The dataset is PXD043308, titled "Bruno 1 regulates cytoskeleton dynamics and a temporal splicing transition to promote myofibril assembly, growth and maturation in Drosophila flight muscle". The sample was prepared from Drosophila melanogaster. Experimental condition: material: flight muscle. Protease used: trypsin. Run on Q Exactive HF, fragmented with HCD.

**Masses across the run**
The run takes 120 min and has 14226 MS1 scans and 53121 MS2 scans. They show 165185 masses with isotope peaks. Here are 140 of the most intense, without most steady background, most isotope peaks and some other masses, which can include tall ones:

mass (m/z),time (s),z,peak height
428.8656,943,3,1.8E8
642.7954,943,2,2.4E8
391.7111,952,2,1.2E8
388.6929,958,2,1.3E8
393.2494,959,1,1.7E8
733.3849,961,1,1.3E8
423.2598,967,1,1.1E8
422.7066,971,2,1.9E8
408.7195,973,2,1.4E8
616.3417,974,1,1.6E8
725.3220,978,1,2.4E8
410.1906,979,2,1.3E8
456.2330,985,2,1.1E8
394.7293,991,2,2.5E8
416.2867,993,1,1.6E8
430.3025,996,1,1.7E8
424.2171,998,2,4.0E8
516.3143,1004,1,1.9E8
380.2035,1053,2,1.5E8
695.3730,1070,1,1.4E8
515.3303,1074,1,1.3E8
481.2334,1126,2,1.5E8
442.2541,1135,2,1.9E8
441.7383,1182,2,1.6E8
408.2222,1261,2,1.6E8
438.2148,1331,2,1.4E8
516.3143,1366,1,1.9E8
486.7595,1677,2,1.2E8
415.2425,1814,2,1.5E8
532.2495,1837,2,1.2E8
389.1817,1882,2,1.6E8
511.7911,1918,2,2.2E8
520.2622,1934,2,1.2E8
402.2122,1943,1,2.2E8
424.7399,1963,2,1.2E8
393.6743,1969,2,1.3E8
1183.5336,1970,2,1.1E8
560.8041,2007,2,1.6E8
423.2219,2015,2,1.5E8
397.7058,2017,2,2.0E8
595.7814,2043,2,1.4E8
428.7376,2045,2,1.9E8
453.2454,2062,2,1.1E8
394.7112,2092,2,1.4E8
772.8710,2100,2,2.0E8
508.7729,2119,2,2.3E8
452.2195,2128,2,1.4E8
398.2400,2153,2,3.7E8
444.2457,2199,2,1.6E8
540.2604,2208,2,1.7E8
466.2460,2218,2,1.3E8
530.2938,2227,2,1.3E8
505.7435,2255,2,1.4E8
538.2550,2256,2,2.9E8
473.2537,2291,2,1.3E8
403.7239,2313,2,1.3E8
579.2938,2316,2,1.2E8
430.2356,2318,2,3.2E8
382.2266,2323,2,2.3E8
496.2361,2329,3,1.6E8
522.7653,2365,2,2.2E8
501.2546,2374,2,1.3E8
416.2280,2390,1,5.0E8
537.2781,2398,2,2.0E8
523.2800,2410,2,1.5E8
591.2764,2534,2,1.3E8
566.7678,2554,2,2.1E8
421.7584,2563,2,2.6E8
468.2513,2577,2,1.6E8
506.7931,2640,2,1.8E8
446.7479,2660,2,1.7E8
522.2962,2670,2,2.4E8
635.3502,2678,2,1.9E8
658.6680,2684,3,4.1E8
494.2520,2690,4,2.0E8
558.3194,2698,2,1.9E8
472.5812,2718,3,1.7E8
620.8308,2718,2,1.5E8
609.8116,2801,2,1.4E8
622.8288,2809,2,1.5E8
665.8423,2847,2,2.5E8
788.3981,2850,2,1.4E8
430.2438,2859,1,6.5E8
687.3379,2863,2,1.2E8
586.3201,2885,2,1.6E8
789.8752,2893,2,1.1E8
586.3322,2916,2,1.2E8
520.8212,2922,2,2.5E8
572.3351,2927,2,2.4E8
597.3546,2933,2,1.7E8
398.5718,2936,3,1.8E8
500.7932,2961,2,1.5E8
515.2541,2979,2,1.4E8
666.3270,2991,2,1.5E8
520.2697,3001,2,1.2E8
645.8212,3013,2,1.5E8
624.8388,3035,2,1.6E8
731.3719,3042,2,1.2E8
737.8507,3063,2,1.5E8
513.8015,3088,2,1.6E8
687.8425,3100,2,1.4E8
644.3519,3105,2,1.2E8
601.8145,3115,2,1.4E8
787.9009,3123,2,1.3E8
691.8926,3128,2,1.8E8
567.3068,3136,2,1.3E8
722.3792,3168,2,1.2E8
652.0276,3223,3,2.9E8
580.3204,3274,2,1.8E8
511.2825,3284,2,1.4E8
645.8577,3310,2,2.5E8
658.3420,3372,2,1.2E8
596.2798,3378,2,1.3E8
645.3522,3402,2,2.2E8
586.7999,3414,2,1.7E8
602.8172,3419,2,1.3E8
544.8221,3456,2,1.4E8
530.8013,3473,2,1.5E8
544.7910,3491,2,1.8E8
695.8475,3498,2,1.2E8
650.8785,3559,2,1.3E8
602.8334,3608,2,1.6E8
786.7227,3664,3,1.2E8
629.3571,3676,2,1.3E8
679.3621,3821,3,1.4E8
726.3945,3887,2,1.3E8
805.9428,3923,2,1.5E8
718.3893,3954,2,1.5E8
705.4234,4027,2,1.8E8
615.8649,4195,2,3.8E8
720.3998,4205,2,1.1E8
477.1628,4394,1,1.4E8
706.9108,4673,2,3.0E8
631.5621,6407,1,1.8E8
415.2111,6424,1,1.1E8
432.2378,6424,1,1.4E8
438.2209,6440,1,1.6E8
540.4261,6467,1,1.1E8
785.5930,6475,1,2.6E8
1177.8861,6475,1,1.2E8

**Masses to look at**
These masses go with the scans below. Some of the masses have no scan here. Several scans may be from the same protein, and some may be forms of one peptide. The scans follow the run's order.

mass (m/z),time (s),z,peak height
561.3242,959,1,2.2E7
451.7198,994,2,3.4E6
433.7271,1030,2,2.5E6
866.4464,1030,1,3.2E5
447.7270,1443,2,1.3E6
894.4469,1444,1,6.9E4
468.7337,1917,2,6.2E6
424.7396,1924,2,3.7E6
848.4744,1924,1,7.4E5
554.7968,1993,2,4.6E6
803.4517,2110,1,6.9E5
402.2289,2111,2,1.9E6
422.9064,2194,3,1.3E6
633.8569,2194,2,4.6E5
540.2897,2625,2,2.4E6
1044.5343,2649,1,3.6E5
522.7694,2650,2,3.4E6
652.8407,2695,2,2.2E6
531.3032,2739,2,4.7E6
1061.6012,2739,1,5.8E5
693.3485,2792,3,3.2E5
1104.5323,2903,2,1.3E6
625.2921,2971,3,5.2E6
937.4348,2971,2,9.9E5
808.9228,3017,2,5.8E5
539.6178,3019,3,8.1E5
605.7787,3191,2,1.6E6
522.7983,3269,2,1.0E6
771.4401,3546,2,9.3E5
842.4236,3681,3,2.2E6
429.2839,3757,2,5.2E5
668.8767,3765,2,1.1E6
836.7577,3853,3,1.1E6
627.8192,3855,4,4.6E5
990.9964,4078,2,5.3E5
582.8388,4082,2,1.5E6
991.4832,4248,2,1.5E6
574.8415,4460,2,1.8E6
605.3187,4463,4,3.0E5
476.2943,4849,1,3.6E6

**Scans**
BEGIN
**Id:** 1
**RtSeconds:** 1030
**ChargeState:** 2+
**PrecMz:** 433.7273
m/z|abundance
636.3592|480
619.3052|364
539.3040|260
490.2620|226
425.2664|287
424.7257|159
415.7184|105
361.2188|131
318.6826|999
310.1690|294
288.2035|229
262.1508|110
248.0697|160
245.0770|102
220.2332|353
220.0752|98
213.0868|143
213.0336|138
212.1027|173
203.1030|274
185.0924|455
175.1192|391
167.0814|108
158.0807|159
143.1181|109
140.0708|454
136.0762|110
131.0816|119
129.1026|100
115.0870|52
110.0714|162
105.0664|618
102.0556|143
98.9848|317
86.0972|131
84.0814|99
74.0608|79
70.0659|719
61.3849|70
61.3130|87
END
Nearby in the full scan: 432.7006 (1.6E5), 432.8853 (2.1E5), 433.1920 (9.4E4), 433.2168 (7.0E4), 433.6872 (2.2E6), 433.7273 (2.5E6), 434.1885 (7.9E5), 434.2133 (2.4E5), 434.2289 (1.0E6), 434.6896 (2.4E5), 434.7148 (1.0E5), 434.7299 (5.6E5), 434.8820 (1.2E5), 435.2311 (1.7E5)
Matched peaks:
y1 175.1192
y2 288.2035
y3 425.2664
y4 539.3040
y5 636.3592
y5 2+ 318.6826
y5-NH3 2+ 310.1690
b2-H2O 213.0868
a1 102.0556
a2 203.1030
precursor-H2O 2+ 424.7257
int PN 212.1027
Imm-P 70.0659
Imm-T 74.0608
Imm-L/I 86.0972
Imm-H 110.0714
Leading candidate: ETPNHLR (0.99)

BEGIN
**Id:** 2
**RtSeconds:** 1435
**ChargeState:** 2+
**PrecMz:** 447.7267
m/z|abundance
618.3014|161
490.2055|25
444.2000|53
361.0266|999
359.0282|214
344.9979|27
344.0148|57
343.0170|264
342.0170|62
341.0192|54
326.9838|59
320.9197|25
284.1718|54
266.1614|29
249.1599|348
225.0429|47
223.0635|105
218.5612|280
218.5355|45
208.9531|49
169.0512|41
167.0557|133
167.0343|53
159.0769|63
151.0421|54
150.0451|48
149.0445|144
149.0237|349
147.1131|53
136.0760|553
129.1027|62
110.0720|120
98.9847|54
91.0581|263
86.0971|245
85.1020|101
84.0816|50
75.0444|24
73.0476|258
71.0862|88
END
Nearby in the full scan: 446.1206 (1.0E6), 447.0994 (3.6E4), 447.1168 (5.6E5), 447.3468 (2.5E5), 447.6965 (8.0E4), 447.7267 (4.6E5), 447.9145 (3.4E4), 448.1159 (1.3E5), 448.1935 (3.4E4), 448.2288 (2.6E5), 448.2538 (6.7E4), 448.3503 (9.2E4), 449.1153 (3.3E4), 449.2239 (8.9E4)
Matched peaks:
y1 147.1131
y2 284.1718
y5 618.3014
y1-H2O 129.1027
y2-H2O 266.1614
a2 249.1599
Imm-K-NH3 84.0816
Imm-L/I 86.0971
Imm-H 110.0720
Imm-Y 136.0760
Leading candidate: YIGYNHK (0.95)

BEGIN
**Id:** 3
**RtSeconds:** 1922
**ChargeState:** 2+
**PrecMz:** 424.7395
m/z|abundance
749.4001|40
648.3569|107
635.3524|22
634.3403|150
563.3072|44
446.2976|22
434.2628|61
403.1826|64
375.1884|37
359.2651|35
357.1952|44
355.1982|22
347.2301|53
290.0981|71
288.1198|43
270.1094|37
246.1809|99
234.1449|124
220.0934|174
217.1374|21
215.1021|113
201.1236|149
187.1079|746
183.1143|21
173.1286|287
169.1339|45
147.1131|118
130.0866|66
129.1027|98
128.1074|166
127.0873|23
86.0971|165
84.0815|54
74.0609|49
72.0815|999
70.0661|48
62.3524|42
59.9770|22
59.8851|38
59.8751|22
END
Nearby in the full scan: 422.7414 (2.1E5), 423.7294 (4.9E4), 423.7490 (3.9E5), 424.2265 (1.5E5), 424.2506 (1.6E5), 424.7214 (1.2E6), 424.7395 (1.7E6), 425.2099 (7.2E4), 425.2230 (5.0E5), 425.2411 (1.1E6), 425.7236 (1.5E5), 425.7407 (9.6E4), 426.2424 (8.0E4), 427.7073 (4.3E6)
Matched peaks:
y1 147.1131
y2 246.1809
y3 359.2651
y6 648.3569
y7 749.4001
b2 201.1236
b4 375.1884
y1-H2O 129.1027
y1-NH3 130.0866
b2-H2O 183.1143
a2 173.1286
int SSD 290.0981
int SSDI 403.1826
Imm-V 72.0815
Imm-T 74.0609
Imm-K-NH3 84.0815
Imm-L/I 86.0971
Leading candidate: VTSSDIVK (0.99)
Another precursor seems to contribute: DVAESISK (2+, m/z 424.72): b2 215.1021, y2 234.1449, y3 347.2301, y4 434.2628, y5 563.3072, y6 634.3403

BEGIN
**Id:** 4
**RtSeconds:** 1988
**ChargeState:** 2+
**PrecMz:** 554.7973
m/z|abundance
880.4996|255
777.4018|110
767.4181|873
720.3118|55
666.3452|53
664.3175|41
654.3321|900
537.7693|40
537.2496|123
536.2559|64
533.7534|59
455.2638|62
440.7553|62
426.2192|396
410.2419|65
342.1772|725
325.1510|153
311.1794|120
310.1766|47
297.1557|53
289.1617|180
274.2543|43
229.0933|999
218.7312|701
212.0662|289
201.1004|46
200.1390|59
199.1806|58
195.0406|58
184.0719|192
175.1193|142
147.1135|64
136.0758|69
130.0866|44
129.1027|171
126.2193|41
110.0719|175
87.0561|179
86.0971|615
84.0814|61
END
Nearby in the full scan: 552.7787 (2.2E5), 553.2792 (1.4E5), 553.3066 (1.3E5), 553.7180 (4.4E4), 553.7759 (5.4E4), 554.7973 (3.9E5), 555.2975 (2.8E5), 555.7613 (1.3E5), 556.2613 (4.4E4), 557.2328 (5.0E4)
Matched peaks:
y1 175.1193
y3 289.1617
y4 426.2192
y6 654.3321
y7 767.4181
y8 880.4996
y8 2+ 440.7553
b2 229.0933
b3 342.1772
b4 455.2638
y5-H2O 537.2496
b2-NH3 212.0662
b3-NH3 325.1510
b6-NH3 666.3452
a1 87.0561
a2 201.1004
Imm-L/I 86.0971
Imm-H 110.0719
Leading candidate: NNLLVEHGGR (0.99)

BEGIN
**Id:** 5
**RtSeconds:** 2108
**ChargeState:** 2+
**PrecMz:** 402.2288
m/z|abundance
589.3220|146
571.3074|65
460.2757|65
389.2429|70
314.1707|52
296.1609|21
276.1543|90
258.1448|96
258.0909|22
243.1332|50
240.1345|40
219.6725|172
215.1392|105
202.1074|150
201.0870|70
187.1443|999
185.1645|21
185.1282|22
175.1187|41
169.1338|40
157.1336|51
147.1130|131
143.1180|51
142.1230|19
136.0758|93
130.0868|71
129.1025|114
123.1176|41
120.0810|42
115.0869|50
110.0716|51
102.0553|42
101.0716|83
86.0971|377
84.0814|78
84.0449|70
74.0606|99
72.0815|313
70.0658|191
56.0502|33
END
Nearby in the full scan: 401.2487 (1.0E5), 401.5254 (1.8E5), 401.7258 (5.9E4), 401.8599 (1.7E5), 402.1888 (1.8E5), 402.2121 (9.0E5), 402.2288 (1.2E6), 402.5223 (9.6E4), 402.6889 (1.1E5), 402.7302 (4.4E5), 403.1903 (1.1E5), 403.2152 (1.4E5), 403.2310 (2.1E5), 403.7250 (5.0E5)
Matched peaks:
y1 147.1130
y2 276.1543
y3 389.2429
y4 460.2757
y5 589.3220
b2 215.1392
y1-H2O 129.1025
y1-NH3 130.0868
y2-H2O 258.1448
y5-H2O 571.3074
a1 74.0606
a2 187.1443
int AL-CO 157.1336
int AL 185.1282
int EA 201.0870
int IE 243.1332
int IEA-H2O 296.1609
int IEA 314.1707
Imm-E-H2O 84.0449
Imm-K-NH3 84.0814
Imm-L/I 86.0971
Imm-E 102.0553
Leading candidate: TIEALEK (0.99)

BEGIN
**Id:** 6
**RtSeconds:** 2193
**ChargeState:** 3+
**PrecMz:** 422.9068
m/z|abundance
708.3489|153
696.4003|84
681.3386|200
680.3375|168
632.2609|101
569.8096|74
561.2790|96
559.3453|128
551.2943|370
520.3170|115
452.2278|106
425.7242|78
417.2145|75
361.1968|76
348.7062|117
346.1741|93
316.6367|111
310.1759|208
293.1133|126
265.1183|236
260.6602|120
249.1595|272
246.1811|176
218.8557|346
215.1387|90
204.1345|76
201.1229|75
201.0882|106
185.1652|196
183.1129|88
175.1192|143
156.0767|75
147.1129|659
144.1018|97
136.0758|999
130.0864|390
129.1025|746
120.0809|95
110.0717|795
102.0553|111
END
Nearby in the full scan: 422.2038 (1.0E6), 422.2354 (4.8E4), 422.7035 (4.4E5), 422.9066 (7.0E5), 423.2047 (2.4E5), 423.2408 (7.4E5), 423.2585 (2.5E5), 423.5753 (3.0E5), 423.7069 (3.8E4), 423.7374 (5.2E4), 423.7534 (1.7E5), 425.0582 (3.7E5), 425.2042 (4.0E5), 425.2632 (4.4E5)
Matched peaks:
y1 147.1129
y5 559.3453
y10 2+ 569.8096
b4 417.2145
y1-H2O 129.1025
y1-NH3 130.0864
b6-NH3 2+ 346.1741
Imm-Y 136.0758
Leading candidate: KSSNYKDIALK (0.90)

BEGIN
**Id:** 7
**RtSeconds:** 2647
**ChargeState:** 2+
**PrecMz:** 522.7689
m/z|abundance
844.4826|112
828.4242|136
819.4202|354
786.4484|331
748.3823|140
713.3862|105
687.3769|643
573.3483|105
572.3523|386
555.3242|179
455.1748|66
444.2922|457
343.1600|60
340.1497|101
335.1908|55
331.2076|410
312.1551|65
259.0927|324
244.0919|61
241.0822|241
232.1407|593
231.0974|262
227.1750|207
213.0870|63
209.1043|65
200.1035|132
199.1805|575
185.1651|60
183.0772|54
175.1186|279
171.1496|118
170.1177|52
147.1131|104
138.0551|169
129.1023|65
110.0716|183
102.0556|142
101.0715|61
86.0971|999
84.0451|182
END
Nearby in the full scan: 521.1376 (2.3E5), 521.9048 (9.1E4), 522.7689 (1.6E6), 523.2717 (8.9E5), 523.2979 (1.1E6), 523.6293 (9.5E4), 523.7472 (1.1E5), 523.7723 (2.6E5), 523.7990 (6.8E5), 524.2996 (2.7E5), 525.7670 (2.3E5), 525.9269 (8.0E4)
Matched peaks:
y1 175.1186
y2 232.1407
y3 331.2076
y4 444.2922
y5 572.3523
y6 687.3769
y7 786.4484
b2 259.0927
y5-NH3 555.3242
y6-H2O 2+ 335.1908
b2-H2O 241.0822
b3-H2O 340.1497
b4-H2O 455.1748
a1 102.0556
a2 231.0974
int DQ 244.0919
int VDQ 343.1600
Imm-E-H2O 84.0451
Imm-L/I 86.0971
Imm-Q 101.0715
Leading candidate: EEVDQLVGR (0.99)

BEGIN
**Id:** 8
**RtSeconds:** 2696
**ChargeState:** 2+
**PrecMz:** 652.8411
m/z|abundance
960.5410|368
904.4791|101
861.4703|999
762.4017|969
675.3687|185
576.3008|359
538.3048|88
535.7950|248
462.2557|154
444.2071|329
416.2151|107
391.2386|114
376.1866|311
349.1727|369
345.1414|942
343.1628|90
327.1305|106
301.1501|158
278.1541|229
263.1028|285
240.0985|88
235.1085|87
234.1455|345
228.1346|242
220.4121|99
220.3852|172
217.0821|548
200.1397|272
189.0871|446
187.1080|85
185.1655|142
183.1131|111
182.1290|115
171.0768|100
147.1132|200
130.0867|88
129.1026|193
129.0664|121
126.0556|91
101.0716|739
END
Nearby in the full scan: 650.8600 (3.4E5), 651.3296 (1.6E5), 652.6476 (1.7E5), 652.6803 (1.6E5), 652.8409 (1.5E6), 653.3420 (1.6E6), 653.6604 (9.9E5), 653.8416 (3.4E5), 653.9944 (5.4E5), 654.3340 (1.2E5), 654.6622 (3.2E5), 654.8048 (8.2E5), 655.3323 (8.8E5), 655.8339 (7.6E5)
Matched peaks:
y1 147.1132
y2 234.1455
y3 349.1727
y4 462.2557
y5 576.3008
y6 675.3687
y7 762.4017
y8 861.4703
y9 960.5410
b2 217.0821
b3 345.1414
b4 444.2071
y1-H2O 129.1026
y1-NH3 130.0867
y10-H2O 2+ 535.7950
b3-H2O 327.1305
a2 189.0871
a4 416.2151
int VS 187.1080
int QV-CO 200.1397
int QV 228.1346
int SVN 301.1501
int NID 343.1628
Imm-Q 101.0716
Leading candidate: SEQVVSVNIDSK (0.99)

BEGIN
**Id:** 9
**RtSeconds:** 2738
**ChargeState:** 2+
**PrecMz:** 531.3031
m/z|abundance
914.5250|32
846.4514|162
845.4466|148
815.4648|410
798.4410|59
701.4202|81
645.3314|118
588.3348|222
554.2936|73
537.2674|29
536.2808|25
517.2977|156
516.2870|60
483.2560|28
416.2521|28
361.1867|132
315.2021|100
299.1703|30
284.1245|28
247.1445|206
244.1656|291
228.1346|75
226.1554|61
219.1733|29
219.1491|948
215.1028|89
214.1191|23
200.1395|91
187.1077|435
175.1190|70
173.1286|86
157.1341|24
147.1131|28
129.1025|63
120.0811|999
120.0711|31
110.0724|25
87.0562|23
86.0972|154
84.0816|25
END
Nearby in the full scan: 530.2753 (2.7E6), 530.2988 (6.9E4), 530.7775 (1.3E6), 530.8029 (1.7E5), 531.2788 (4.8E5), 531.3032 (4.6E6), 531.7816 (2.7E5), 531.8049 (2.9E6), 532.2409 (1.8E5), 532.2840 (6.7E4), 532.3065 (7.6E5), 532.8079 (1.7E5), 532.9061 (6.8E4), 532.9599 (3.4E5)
Matched peaks:
y1 147.1131
y2 244.1656
y3 315.2021
y4 416.2521
y5 517.2977
y6 588.3348
y7 701.4202
y8 815.4648
y9 914.5250
b2 247.1445
b3 361.1867
y1-H2O 129.1025
y2-H2O 226.1554
y8-NH3 798.4410
a2 219.1491
int NL-CO 200.1395
int VN 214.1191
int NL 228.1346
int NLA 299.1703
Imm-K-NH3 84.0816
Imm-L/I 86.0972
Imm-N 87.0562
Imm-F 120.0811
Leading candidate: FVNLATTAPK (0.99)

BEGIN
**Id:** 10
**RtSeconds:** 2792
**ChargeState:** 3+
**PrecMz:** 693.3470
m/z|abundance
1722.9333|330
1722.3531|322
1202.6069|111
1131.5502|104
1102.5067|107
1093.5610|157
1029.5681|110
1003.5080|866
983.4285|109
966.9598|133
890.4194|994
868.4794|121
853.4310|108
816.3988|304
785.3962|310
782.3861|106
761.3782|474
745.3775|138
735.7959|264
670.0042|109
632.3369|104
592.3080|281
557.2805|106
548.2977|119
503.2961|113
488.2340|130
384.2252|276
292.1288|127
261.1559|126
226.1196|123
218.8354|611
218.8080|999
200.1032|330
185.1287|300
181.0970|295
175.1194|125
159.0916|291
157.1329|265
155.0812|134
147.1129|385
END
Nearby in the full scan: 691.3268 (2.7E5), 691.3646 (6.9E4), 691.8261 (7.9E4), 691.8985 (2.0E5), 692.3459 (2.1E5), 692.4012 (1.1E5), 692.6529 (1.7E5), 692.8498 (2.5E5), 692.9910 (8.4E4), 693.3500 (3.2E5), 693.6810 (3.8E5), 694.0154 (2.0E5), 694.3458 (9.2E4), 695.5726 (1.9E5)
Matched peaks:
y1 147.1129
y2 261.1559
y7 868.4794
y9 2+ 548.2977
y14 2+ 853.4310
b9 983.4285
b15 2+ 816.3988
y4-H2O 557.2805
b2-H2O 155.0812
Imm-W 159.0916
Leading candidate: ATEAHC[Carbamidomethyl]ALEARPPVQWNK (0.90)

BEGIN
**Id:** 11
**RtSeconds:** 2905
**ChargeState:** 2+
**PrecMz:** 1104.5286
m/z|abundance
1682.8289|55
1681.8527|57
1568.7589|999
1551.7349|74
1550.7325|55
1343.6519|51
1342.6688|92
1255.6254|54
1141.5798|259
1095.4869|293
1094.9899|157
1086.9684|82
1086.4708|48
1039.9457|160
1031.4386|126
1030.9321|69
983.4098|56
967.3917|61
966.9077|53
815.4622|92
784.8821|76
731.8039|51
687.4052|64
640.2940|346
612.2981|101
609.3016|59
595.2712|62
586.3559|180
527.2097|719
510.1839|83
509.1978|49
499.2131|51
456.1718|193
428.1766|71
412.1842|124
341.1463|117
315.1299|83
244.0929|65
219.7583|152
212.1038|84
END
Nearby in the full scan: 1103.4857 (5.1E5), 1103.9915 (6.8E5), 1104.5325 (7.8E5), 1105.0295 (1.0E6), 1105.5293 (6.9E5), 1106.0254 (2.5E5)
Matched peaks:
y6 586.3559
y7 687.4052
y8 815.4622
y11 1141.5798
y12 1255.6254
y13 1342.6688
y15 1568.7589
y15 2+ 784.8821
y16 1681.8527
b4 456.1718
b5 527.2097
b6 640.2940
y15-H2O 1550.7325
y15-NH3 1551.7349
b5-H2O 509.1978
b5-NH3 510.1839
a4 428.1766
a5 499.2131
a6 612.2981
int PN 212.1038
int NE 244.0929
int NEA 315.1299
int PNE 341.1463
int PNEA 412.1842
Leading candidate: DPNEAIPESNPNDQTPTAGLK (0.90)

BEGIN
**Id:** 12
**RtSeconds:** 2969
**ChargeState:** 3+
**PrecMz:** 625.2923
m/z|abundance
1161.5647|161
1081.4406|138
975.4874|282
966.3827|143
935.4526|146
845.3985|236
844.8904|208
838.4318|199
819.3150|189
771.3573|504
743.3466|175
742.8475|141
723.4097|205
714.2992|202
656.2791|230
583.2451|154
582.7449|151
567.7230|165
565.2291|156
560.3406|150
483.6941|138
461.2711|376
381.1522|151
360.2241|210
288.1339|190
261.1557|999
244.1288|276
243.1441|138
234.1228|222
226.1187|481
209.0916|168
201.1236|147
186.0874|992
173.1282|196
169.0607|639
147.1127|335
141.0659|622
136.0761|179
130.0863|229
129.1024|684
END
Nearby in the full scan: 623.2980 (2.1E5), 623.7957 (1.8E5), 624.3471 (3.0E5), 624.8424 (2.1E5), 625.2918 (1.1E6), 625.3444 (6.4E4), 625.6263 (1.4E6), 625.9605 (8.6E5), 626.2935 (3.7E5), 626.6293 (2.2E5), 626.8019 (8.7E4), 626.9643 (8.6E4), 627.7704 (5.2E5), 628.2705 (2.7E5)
Matched peaks:
y1 147.1127
y2 261.1557
y3 360.2241
y4 461.2711
y5 560.3406
y6 723.4097
y7 838.4318
y8 975.4874
y9 1161.5647
y12 2+ 742.8475
y13 2+ 771.3573
y14 2+ 844.8904
b2 186.0874
y1-H2O 129.1024
y1-NH3 130.0863
y2-H2O 243.1441
y2-NH3 244.1288
b2-NH3 169.0607
b10-NH3 2+ 567.7230
int VT-CO 173.1282
int VT 201.1236
int GGEH 381.1522
Imm-Y 136.0761
y12 2+ isotope 743.3466
y14 2+ isotope 845.3985
Leading candidate: ANFGGEHWHDYVTVNK (0.99)

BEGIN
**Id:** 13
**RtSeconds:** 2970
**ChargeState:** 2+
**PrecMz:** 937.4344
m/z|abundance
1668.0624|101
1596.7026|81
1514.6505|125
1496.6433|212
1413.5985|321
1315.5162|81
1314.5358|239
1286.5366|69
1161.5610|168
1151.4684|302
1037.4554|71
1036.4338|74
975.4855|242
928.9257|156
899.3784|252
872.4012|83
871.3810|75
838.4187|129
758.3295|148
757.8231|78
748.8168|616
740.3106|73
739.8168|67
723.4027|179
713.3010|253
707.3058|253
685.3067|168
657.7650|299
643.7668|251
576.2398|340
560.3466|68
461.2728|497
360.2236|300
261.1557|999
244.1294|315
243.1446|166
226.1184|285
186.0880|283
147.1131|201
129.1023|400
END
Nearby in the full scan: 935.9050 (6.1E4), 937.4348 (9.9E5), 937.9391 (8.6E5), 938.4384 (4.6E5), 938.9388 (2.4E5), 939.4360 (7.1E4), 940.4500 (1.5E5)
The same neutral mass as scan 12, in a different charge state and at about the same time. Shared peaks include scan 12's y2, y3, y4, y5, y6, y7, y8 and y9.
Matched peaks:
y1 147.1131
y2 261.1557
y3 360.2236
y4 461.2728
y5 560.3466
y6 723.4027
y7 838.4187
y8 975.4855
y9 1161.5610
b2 186.0880
b6 576.2398
b7 713.3010
b8 899.3784
b9 1036.4338
b10 1151.4684
b11 1314.5358
b11 2+ 657.7650
b12 1413.5985
b12 2+ 707.3058
b13 1514.6505
b13 2+ 757.8231
y1-H2O 129.1023
y2-H2O 243.1446
y2-NH3 244.1294
b13-H2O 1496.6433
b13-H2O 2+ 748.8168
b14-NH3 1596.7026
a7 685.3067
a8 871.3810
a11 1286.5366
precursor-NH3 2+ 928.9257
Leading candidate: ANFGGEHWHDYVTVNK (0.99)

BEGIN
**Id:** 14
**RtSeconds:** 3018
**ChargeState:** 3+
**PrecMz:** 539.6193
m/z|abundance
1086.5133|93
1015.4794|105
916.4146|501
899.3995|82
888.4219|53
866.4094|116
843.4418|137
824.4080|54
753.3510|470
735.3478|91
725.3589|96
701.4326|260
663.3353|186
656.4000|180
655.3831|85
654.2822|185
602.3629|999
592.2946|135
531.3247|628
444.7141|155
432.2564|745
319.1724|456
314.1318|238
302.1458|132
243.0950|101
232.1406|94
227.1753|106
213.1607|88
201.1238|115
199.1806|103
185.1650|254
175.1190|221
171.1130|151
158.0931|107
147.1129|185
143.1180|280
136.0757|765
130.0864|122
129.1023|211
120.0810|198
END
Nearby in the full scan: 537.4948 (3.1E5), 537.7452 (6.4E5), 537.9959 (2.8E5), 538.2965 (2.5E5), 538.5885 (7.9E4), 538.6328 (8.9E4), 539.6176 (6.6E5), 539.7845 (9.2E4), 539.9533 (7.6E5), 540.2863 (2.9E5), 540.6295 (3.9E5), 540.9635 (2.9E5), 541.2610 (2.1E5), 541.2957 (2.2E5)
Matched peaks:
y1 175.1190
y2 232.1406
y3 319.1724
y4 432.2564
y5 531.3247
y6 602.3629
y7 701.4326
b2 201.1238
b6 654.2822
b7 753.3510
b8 916.4146
b9 1015.4794
b10 1086.5133
y1-NH3 158.0931
y3-NH3 302.1458
b7-H2O 735.3478
b8-NH3 899.3995
a7 725.3589
a8 888.4219
int VA-CO 143.1180
int VA 171.1130
int VI-CO 185.1650
int VI 213.1607
Imm-Y 136.0757
Leading candidate: LSNHSDVYVAVISGR (0.99)

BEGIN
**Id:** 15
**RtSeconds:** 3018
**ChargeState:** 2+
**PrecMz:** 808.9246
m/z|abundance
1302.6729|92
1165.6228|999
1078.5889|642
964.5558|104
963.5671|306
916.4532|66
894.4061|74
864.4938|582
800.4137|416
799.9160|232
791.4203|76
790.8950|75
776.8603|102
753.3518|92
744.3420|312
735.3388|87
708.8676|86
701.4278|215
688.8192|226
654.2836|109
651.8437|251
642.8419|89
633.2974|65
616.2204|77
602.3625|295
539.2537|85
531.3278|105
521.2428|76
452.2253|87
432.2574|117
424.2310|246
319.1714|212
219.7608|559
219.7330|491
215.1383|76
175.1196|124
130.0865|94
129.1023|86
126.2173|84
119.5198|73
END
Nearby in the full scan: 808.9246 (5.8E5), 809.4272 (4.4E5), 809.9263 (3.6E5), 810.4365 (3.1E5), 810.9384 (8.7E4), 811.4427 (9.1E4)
The same neutral mass as scan 14, at another charge and at about the same time. The peaks in common include scan 14's b6, b7, y1, y3, y4, y5, y6 and y7.
Matched peaks:
y1 175.1196
y3 319.1714
y4 432.2574
y5 531.3278
y6 602.3625
y7 701.4278
y8 864.4938
y9 963.5671
y10 1078.5889
y11 1165.6228
y12 1302.6729
y12 2+ 651.8437
y13 2+ 708.8676
b4 452.2253
b5 539.2537
b6 654.2836
b7 753.3518
y8-NH3 2+ 424.2310
y12-H2O 2+ 642.8419
b5-H2O 521.2428
b7-H2O 735.3388
precursor-H2O 2+ 799.9160
precursor-NH3 2+ 800.4137
Leading candidate: LSNHSDVYVAVISGR (0.99)

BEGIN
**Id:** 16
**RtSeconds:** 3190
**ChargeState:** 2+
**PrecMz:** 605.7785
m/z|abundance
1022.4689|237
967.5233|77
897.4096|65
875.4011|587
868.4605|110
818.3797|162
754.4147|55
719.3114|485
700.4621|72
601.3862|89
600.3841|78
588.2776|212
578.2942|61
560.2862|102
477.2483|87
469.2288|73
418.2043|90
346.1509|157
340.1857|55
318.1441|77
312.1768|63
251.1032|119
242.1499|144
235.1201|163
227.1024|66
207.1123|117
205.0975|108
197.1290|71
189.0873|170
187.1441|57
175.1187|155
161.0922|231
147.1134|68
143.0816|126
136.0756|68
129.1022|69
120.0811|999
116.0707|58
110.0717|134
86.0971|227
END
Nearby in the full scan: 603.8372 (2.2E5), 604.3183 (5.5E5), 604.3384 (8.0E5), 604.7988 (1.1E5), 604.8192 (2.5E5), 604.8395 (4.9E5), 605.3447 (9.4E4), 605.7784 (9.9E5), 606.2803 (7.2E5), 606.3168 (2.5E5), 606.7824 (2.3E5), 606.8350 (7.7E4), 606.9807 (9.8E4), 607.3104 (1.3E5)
Matched peaks:
y1 175.1187
y3 418.2043
y5 719.3114
y6 818.3797
y7 875.4011
y8 1022.4689
b2 189.0873
b3-H2O 318.1441
a2 161.0922
int FG 205.0975
Imm-F 120.0811
Leading candidate: TSFGVDWNER (0.99)

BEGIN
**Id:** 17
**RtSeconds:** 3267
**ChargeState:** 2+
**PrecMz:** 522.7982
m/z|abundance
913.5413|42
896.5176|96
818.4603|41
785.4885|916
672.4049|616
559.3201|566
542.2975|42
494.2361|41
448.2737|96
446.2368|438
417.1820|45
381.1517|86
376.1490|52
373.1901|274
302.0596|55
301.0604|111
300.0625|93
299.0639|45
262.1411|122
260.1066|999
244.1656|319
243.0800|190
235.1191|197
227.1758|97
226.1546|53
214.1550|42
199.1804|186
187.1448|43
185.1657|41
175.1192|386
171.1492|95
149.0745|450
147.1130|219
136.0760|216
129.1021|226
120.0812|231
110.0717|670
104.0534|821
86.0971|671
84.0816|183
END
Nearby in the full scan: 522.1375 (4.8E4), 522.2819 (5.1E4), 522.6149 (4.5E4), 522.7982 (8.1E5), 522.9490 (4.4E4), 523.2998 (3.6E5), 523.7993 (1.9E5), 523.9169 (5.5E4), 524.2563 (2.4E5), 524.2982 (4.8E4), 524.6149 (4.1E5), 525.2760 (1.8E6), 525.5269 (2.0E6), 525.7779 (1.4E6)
Matched peaks:
y1 175.1192
y4 446.2368
y5 559.3201
y6 672.4049
y7 785.4885
y8 913.5413
b2 260.1066
b3 373.1901
y5-NH3 542.2975
y8-NH3 896.5176
y8-H2O 2+ 448.2737
b2-NH3 243.0800
int II-CO 199.1804
int II 227.1758
Imm-L/I 86.0971
Imm-M 104.0534
Leading candidate: MQIILGVDR (0.99)

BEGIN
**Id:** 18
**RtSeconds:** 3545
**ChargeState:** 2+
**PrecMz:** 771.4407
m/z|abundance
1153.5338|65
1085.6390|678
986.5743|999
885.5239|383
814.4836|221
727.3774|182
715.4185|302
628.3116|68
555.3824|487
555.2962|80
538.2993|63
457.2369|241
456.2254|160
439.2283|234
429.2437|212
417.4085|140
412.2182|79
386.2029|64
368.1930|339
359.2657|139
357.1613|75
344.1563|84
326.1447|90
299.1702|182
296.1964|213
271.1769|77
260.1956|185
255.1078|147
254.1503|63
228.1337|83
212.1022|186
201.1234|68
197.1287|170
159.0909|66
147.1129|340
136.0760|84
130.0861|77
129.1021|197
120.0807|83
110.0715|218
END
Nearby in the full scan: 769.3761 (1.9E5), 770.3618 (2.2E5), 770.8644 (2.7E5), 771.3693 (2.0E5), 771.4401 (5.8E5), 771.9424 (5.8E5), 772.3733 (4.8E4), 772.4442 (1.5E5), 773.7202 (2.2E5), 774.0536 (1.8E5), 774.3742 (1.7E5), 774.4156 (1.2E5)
Matched peaks:
y1 147.1129
y2 260.1956
y3 359.2657
y5 555.3824
y6 715.4185
y7 814.4836
y8 885.5239
y9 986.5743
y10 1085.6390
b5 344.1563
b6 457.2369
y1-H2O 129.1021
y1-NH3 130.0861
b3-H2O 212.1022
b5-H2O 326.1447
b6-H2O 439.2283
b7-H2O 538.2993
a6 429.2437
int PV 197.1287
int VT 201.1234
int GGL 228.1337
int PVV 296.1964
int AGGL 299.1702
int VC[Carbamidomethyl]P 357.1613
int VC[Carbamidomethyl]PV 456.2254
Leading candidate: ASAGGLVTAVC[Carbamidomethyl]PVVIK (0.99)

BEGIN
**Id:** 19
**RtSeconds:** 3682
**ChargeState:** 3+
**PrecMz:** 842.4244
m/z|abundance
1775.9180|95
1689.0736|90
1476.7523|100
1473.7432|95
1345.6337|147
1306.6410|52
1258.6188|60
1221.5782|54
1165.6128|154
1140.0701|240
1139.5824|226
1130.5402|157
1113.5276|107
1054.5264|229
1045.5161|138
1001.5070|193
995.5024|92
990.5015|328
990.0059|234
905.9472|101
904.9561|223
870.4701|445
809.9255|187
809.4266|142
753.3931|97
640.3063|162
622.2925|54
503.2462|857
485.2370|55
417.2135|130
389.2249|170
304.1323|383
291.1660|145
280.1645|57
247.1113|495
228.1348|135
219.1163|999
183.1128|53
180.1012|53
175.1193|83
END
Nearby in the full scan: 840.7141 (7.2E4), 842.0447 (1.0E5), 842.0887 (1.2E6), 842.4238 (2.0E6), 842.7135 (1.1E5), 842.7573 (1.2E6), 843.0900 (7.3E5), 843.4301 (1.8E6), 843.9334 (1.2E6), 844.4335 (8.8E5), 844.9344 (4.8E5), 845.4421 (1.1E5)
Matched peaks:
y3 291.1660
y5 503.2462
y6 640.3063
y7 753.3931
y9 995.5024
y11 1165.6128
y14 1473.7432
y17 2+ 904.9561
y19 2+ 990.0059
y20 2+ 1054.5264
y22 2+ 1139.5824
b2 247.1113
b3 304.1323
b4 417.2135
y5-H2O 485.2370
y6-H2O 622.2925
y20-H2O 2+ 1045.5161
b2-CH4SO 183.1128
a2 219.1163
a4 389.2249
y19 2+ isotope 990.5015
Leading candidate: M[Oxidation]VGIEGITYAGNHGLEILHPDGSK selected as M+1 (0.99)

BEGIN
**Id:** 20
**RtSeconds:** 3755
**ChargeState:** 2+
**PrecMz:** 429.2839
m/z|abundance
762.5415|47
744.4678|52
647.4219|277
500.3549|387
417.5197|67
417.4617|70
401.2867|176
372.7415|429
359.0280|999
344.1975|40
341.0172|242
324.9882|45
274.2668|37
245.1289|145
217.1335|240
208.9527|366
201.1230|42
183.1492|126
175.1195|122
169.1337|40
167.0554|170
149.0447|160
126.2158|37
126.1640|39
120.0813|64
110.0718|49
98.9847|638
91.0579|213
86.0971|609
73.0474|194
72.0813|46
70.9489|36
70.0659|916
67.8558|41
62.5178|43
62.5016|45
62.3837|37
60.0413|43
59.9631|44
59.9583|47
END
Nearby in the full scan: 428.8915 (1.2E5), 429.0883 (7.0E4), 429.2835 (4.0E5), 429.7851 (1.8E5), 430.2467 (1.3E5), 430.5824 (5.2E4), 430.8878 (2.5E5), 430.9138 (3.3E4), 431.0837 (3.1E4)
Matched peaks:
y1 175.1195
y3 401.2867
y4 500.3549
y5 647.4219
y6 2+ 372.7415
a2 183.1492
int PF-CO 217.1335
int PF 245.1289
int PFV 344.1975
Imm-P 70.0659
Imm-V 72.0813
Imm-L/I 86.0971
Imm-F 120.0813
Leading candidate: LPFVLIR (0.99)

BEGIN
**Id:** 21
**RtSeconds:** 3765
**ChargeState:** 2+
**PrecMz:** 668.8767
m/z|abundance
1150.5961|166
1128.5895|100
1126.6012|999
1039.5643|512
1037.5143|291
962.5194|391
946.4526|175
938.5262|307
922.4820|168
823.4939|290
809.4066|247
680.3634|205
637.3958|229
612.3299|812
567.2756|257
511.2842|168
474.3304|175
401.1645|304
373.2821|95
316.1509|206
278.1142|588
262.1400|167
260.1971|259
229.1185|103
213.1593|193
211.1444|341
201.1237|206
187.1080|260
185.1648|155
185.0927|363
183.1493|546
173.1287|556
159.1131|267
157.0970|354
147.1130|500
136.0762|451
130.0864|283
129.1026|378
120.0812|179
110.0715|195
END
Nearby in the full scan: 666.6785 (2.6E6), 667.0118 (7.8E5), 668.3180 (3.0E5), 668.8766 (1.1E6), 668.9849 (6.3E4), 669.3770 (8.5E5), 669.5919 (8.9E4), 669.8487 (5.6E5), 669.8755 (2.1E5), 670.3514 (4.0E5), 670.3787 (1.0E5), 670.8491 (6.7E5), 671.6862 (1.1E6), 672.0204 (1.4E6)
Matched peaks:
y1 147.1130
y2 260.1971
y3 373.2821
y4 474.3304
y5 637.3958
y7 823.4939
y8 938.5262
y9 1039.5643
y10 1126.6012
y11 2+ 612.3299
b2 211.1444
y1-H2O 129.1026
y1-NH3 130.0864
y9-H2O 2+ 511.2842
b9-H2O 946.4526
a2 183.1493
int PS-CO 157.0970
int SV-CO 159.1131
int PS 185.0927
int SV 187.1080
int PSTD 401.1645
Imm-Y 136.0762
Leading candidate: LPSTDSVYTLLK (0.90)

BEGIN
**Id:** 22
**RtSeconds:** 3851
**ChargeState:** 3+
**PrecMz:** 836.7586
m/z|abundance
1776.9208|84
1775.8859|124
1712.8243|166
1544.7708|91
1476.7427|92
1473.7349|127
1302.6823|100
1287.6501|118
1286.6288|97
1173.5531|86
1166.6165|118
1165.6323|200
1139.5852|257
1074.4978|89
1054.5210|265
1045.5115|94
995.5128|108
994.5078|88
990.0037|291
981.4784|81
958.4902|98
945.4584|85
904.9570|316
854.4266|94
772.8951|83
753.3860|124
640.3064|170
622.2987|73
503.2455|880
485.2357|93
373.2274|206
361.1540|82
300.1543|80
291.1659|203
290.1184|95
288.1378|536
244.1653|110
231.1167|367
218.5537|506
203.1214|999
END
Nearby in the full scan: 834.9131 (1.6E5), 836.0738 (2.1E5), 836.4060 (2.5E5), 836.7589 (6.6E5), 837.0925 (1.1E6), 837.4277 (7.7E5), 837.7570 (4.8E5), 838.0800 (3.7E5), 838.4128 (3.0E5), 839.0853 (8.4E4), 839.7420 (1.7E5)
Matched peaks:
y3 291.1659
y5 503.2455
y6 640.3064
y7 753.3860
y9 995.5128
y11 1165.6323
y12 1302.6823
y14 1473.7349
y15 1544.7708
y15 2+ 772.8951
y16 2+ 854.4266
y17 2+ 904.9570
y19 2+ 990.0037
y20 2+ 1054.5210
y22 2+ 1139.5852
b2 231.1167
b3 288.1378
y5-H2O 485.2357
y6-H2O 622.2987
y19-NH3 2+ 981.4784
y20-H2O 2+ 1045.5115
b19-H2O 2+ 994.5078
a2 203.1214
int GIE 300.1543
Leading candidate: MVGIEGITYAGNHGLEILHPDGSK (0.99)

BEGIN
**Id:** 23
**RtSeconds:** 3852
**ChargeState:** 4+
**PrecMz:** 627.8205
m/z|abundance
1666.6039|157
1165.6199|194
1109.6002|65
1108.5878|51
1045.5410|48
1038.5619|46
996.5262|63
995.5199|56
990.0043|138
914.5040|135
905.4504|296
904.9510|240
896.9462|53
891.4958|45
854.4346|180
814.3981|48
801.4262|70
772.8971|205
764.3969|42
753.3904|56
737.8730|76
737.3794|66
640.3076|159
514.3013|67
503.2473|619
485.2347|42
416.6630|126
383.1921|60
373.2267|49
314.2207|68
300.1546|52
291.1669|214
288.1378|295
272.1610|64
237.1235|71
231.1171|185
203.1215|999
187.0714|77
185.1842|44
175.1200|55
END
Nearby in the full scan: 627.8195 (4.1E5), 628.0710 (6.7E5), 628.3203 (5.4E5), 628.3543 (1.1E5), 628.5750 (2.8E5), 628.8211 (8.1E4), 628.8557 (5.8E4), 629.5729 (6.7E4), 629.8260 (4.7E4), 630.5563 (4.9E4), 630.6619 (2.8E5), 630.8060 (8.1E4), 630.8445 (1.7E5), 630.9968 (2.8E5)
Same neutral mass as scan 22, in a different charge state and at about the same time. Recurring here: that scan's y6, y7, y9, y11, y15 2+, y16 2+, y17 2+ and y19 2+.
Matched peaks:
y3 291.1669
y5 503.2473
y6 640.3076
y7 753.3904
y9 995.5199
y11 1165.6199
y14 2+ 737.3794
y15 2+ 772.8971
y16 2+ 854.4346
y17 2+ 904.9510
y19 2+ 990.0043
b2 231.1171
b3 288.1378
b8 801.4262
y5-H2O 485.2347
a2 203.1215
int EG 187.0714
int GIT 272.1610
int GIE 300.1546
y17 2+ isotope 905.4504
y9 isotope 996.5262
Leading candidate: MVGIEGITYAGNHGLEILHPDGSK (0.99)

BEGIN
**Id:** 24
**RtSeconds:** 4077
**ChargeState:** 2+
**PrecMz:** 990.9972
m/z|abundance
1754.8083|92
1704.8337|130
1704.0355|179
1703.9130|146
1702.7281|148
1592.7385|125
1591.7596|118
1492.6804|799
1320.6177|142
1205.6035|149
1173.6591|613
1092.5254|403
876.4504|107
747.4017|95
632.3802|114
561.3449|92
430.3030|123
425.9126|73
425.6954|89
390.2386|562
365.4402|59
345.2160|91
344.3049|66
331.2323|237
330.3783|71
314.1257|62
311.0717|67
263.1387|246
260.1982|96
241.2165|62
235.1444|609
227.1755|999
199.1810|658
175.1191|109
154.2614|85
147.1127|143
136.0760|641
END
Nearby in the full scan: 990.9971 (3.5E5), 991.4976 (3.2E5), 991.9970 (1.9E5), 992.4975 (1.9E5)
Matched peaks:
y1 147.1127
y2 260.1982
y3 331.2323
y4 430.3030
y5 561.3449
y6 632.3802
y7 747.4017
y8 876.4504
y10 1092.5254
y11 1205.6035
y12 1320.6177
y14 1492.6804
y15 1591.7596
y16 1754.8083
b2 227.1755
b3 390.2386
a2 199.1810
int YV-CO 235.1444
int YV 263.1387
Imm-Y 136.0760
Leading candidate: IIYVGDDLTDEDAMVALK (0.99)

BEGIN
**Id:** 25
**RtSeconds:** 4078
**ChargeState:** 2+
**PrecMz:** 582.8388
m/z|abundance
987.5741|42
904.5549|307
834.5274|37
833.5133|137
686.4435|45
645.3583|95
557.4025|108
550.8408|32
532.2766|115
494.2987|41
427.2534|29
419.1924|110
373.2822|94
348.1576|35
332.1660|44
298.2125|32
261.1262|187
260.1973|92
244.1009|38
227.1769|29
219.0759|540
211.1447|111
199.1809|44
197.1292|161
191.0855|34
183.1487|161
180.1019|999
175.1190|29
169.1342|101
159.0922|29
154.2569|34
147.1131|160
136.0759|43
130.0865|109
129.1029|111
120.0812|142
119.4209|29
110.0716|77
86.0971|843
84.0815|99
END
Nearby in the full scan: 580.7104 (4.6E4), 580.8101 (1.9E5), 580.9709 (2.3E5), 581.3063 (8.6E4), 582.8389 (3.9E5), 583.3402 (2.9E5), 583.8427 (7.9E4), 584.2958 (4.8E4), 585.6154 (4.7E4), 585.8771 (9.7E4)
Matched peaks:
y1 147.1131
y2 260.1973
y3 373.2822
y5 557.4025
y6 686.4435
y7 833.5133
y8 904.5549
b2 261.1262
b3 332.1660
y1-H2O 129.1029
y1-NH3 130.0865
b2-CH4SO 197.1292
precursor-CH4SO 2+ 550.8408
int LL-CO 199.1809
int LL 227.1769
int ALL 298.2125
int AFE 348.1576
int AFEA 419.1924
int EALL 427.2534
Imm-K-NH3 84.0815
Imm-L/I 86.0971
Imm-F 120.0812
Leading candidate: LM[Oxidation]AFEALLLK (0.99)

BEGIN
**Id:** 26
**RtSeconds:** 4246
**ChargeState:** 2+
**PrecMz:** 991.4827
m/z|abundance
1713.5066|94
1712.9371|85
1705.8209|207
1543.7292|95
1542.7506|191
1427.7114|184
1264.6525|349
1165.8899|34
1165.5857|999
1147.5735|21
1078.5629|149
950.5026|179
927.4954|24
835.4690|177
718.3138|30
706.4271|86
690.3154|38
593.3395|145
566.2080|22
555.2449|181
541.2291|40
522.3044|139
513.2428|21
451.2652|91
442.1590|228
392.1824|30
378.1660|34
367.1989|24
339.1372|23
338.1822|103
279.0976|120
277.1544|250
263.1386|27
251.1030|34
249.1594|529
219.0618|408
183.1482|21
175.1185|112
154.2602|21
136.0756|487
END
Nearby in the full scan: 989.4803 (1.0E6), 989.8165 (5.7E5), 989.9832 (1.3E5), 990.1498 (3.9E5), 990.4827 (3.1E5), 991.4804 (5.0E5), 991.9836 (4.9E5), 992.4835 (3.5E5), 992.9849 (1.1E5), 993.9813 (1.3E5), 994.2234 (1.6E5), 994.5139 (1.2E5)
Matched peaks:
y1 175.1185
y2 338.1822
y3 451.2652
y4 522.3044
y5 593.3395
y6 706.4271
y7 835.4690
y8 950.5026
y9 1078.5629
y10 1165.5857
y11 1264.6525
y12 1427.7114
y13 1542.7506
y14 1705.8209
b2 277.1544
b4 555.2449
b5 718.3138
y10-H2O 1147.5735
a2 249.1594
a5 690.3154
int YD-CO 251.1030
int YV 263.1386
int YD 279.0976
int DYV 378.1660
int IYD 392.1824
int YDY 442.1590
int YDYV 541.2291
Imm-Y 136.0756
Leading candidate: YIYDYVSQDELAALYR (0.99)

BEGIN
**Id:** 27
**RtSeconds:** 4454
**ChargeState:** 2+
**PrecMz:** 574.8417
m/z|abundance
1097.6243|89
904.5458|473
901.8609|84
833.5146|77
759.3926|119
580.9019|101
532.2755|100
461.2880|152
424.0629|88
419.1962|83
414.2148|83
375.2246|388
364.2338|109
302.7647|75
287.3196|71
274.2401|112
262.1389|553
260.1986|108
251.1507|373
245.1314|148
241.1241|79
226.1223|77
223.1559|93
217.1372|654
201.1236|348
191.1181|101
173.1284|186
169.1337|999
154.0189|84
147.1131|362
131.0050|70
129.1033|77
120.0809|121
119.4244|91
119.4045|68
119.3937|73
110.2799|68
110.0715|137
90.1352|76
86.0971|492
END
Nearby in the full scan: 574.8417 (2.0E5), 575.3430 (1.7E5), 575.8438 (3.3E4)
Relative to scan 25, this peptide measures about 15.99 Da lighter. Recurring here: scan 25's y1, y2, y7 and y8. Moved by the same mass: that scan's b2 to 245.1314.
Matched peaks:
y1 147.1131
y2 260.1986
y7 833.5146
y8 904.5458
b2 245.1314
y1-H2O 129.1033
a2 217.1372
int AFEA 419.1962
Imm-L/I 86.0971
Imm-F 120.0809
Leading candidate: LMAFEALLLK (0.90)

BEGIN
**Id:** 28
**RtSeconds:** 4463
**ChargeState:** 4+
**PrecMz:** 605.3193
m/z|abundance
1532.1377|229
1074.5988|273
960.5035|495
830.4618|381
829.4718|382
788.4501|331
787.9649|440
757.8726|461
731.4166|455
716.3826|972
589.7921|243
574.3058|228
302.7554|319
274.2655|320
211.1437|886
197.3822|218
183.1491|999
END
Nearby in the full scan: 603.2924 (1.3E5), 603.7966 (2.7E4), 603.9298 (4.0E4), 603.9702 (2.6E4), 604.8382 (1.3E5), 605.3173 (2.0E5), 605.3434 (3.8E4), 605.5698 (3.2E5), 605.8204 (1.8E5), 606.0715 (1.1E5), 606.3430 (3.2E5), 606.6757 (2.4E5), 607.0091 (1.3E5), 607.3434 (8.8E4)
Matched peaks:
y4 574.3058
y6 716.3826
y7 829.4718
y8 960.5035
Leading candidate: SPPIVWIHDYHLMLAANWVR (0.60)

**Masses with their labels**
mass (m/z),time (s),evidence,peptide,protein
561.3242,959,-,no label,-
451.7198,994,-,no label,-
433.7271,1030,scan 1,ETPNHLR,Tps1
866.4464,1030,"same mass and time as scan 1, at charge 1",ETPNHLR,Tps1
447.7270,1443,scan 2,YIGYNHK,Tps1
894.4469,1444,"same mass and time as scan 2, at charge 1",YIGYNHK,Tps1
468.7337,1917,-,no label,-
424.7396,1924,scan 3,VTSSDIVK,Tps1
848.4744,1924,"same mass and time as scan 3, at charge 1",VTSSDIVK,Tps1
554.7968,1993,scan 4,NNLLVEHGGR,Tps1
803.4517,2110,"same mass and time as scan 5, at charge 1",TIEALEK,Tps1
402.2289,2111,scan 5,TIEALEK,Tps1
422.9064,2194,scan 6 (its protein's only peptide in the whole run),KSSNYKDIALK,Pi3K92E (rests on one peptide)
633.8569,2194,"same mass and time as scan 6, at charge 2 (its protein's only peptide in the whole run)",KSSNYKDIALK,Pi3K92E (rests on one peptide)
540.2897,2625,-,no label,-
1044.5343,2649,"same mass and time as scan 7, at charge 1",EEVDQLVGR,Tps1
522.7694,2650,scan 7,EEVDQLVGR,Tps1
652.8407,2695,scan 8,SEQVVSVNIDSK,Tps1
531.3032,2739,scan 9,FVNLATTAPK,Tps1
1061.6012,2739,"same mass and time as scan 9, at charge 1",FVNLATTAPK,Tps1
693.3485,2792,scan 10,ATEAHC[Carbamidomethyl]ALEARPPVQWNK,Tps1
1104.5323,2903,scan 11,DPNEAIPESNPNDQTPTAGLK,Tps1
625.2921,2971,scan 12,ANFGGEHWHDYVTVNK,Tps1
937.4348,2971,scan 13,ANFGGEHWHDYVTVNK,Tps1
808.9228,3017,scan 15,LSNHSDVYVAVISGR,Tps1
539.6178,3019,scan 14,LSNHSDVYVAVISGR,Tps1
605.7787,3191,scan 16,TSFGVDWNER,Tps1
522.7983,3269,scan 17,MQIILGVDR,Tps1
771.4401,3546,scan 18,ASAGGLVTAVC[Carbamidomethyl]PVVIK,Tps1
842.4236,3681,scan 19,M[Oxidation]VGIEGITYAGNHGLEILHPDGSK selected as M+1,Tps1
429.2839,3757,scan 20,LPFVLIR,Tps1
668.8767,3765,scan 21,LPSTDSVYTLLK,Tps1
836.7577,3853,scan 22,MVGIEGITYAGNHGLEILHPDGSK,Tps1
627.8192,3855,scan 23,MVGIEGITYAGNHGLEILHPDGSK,Tps1
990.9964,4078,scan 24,IIYVGDDLTDEDAMVALK,Tps1
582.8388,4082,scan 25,LM[Oxidation]AFEALLLK,Tps1
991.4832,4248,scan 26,YIYDYVSQDELAALYR,Tps1
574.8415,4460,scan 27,LMAFEALLLK,Tps1
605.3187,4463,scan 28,SPPIVWIHDYHLMLAANWVR (uncertain),"Tps1, if the peptide is right"
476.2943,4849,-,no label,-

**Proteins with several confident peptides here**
- Scans 1, 2, 3, 4, 5, 7, 8, 9, 10, 11, 12, 13, 14, 15, 16, 17, 18, 19, 20, 21, 22, 23, 24, 25, 26 and 27: 21 peptides of BcDNA.GH08860 (Tps1, Q9Y119). These scans cover residues 27-33, 44-59, 74-106, 131-146, 152-158, 259-268, 284-293, 300-308, 319-328, 357-365, 380-395, 524-530, 564-578, 586-609, 653-659, 677-694, 704-713, 716-733, 741-748 and 755-766 of its 809 residues. Scan 28 may belong here too.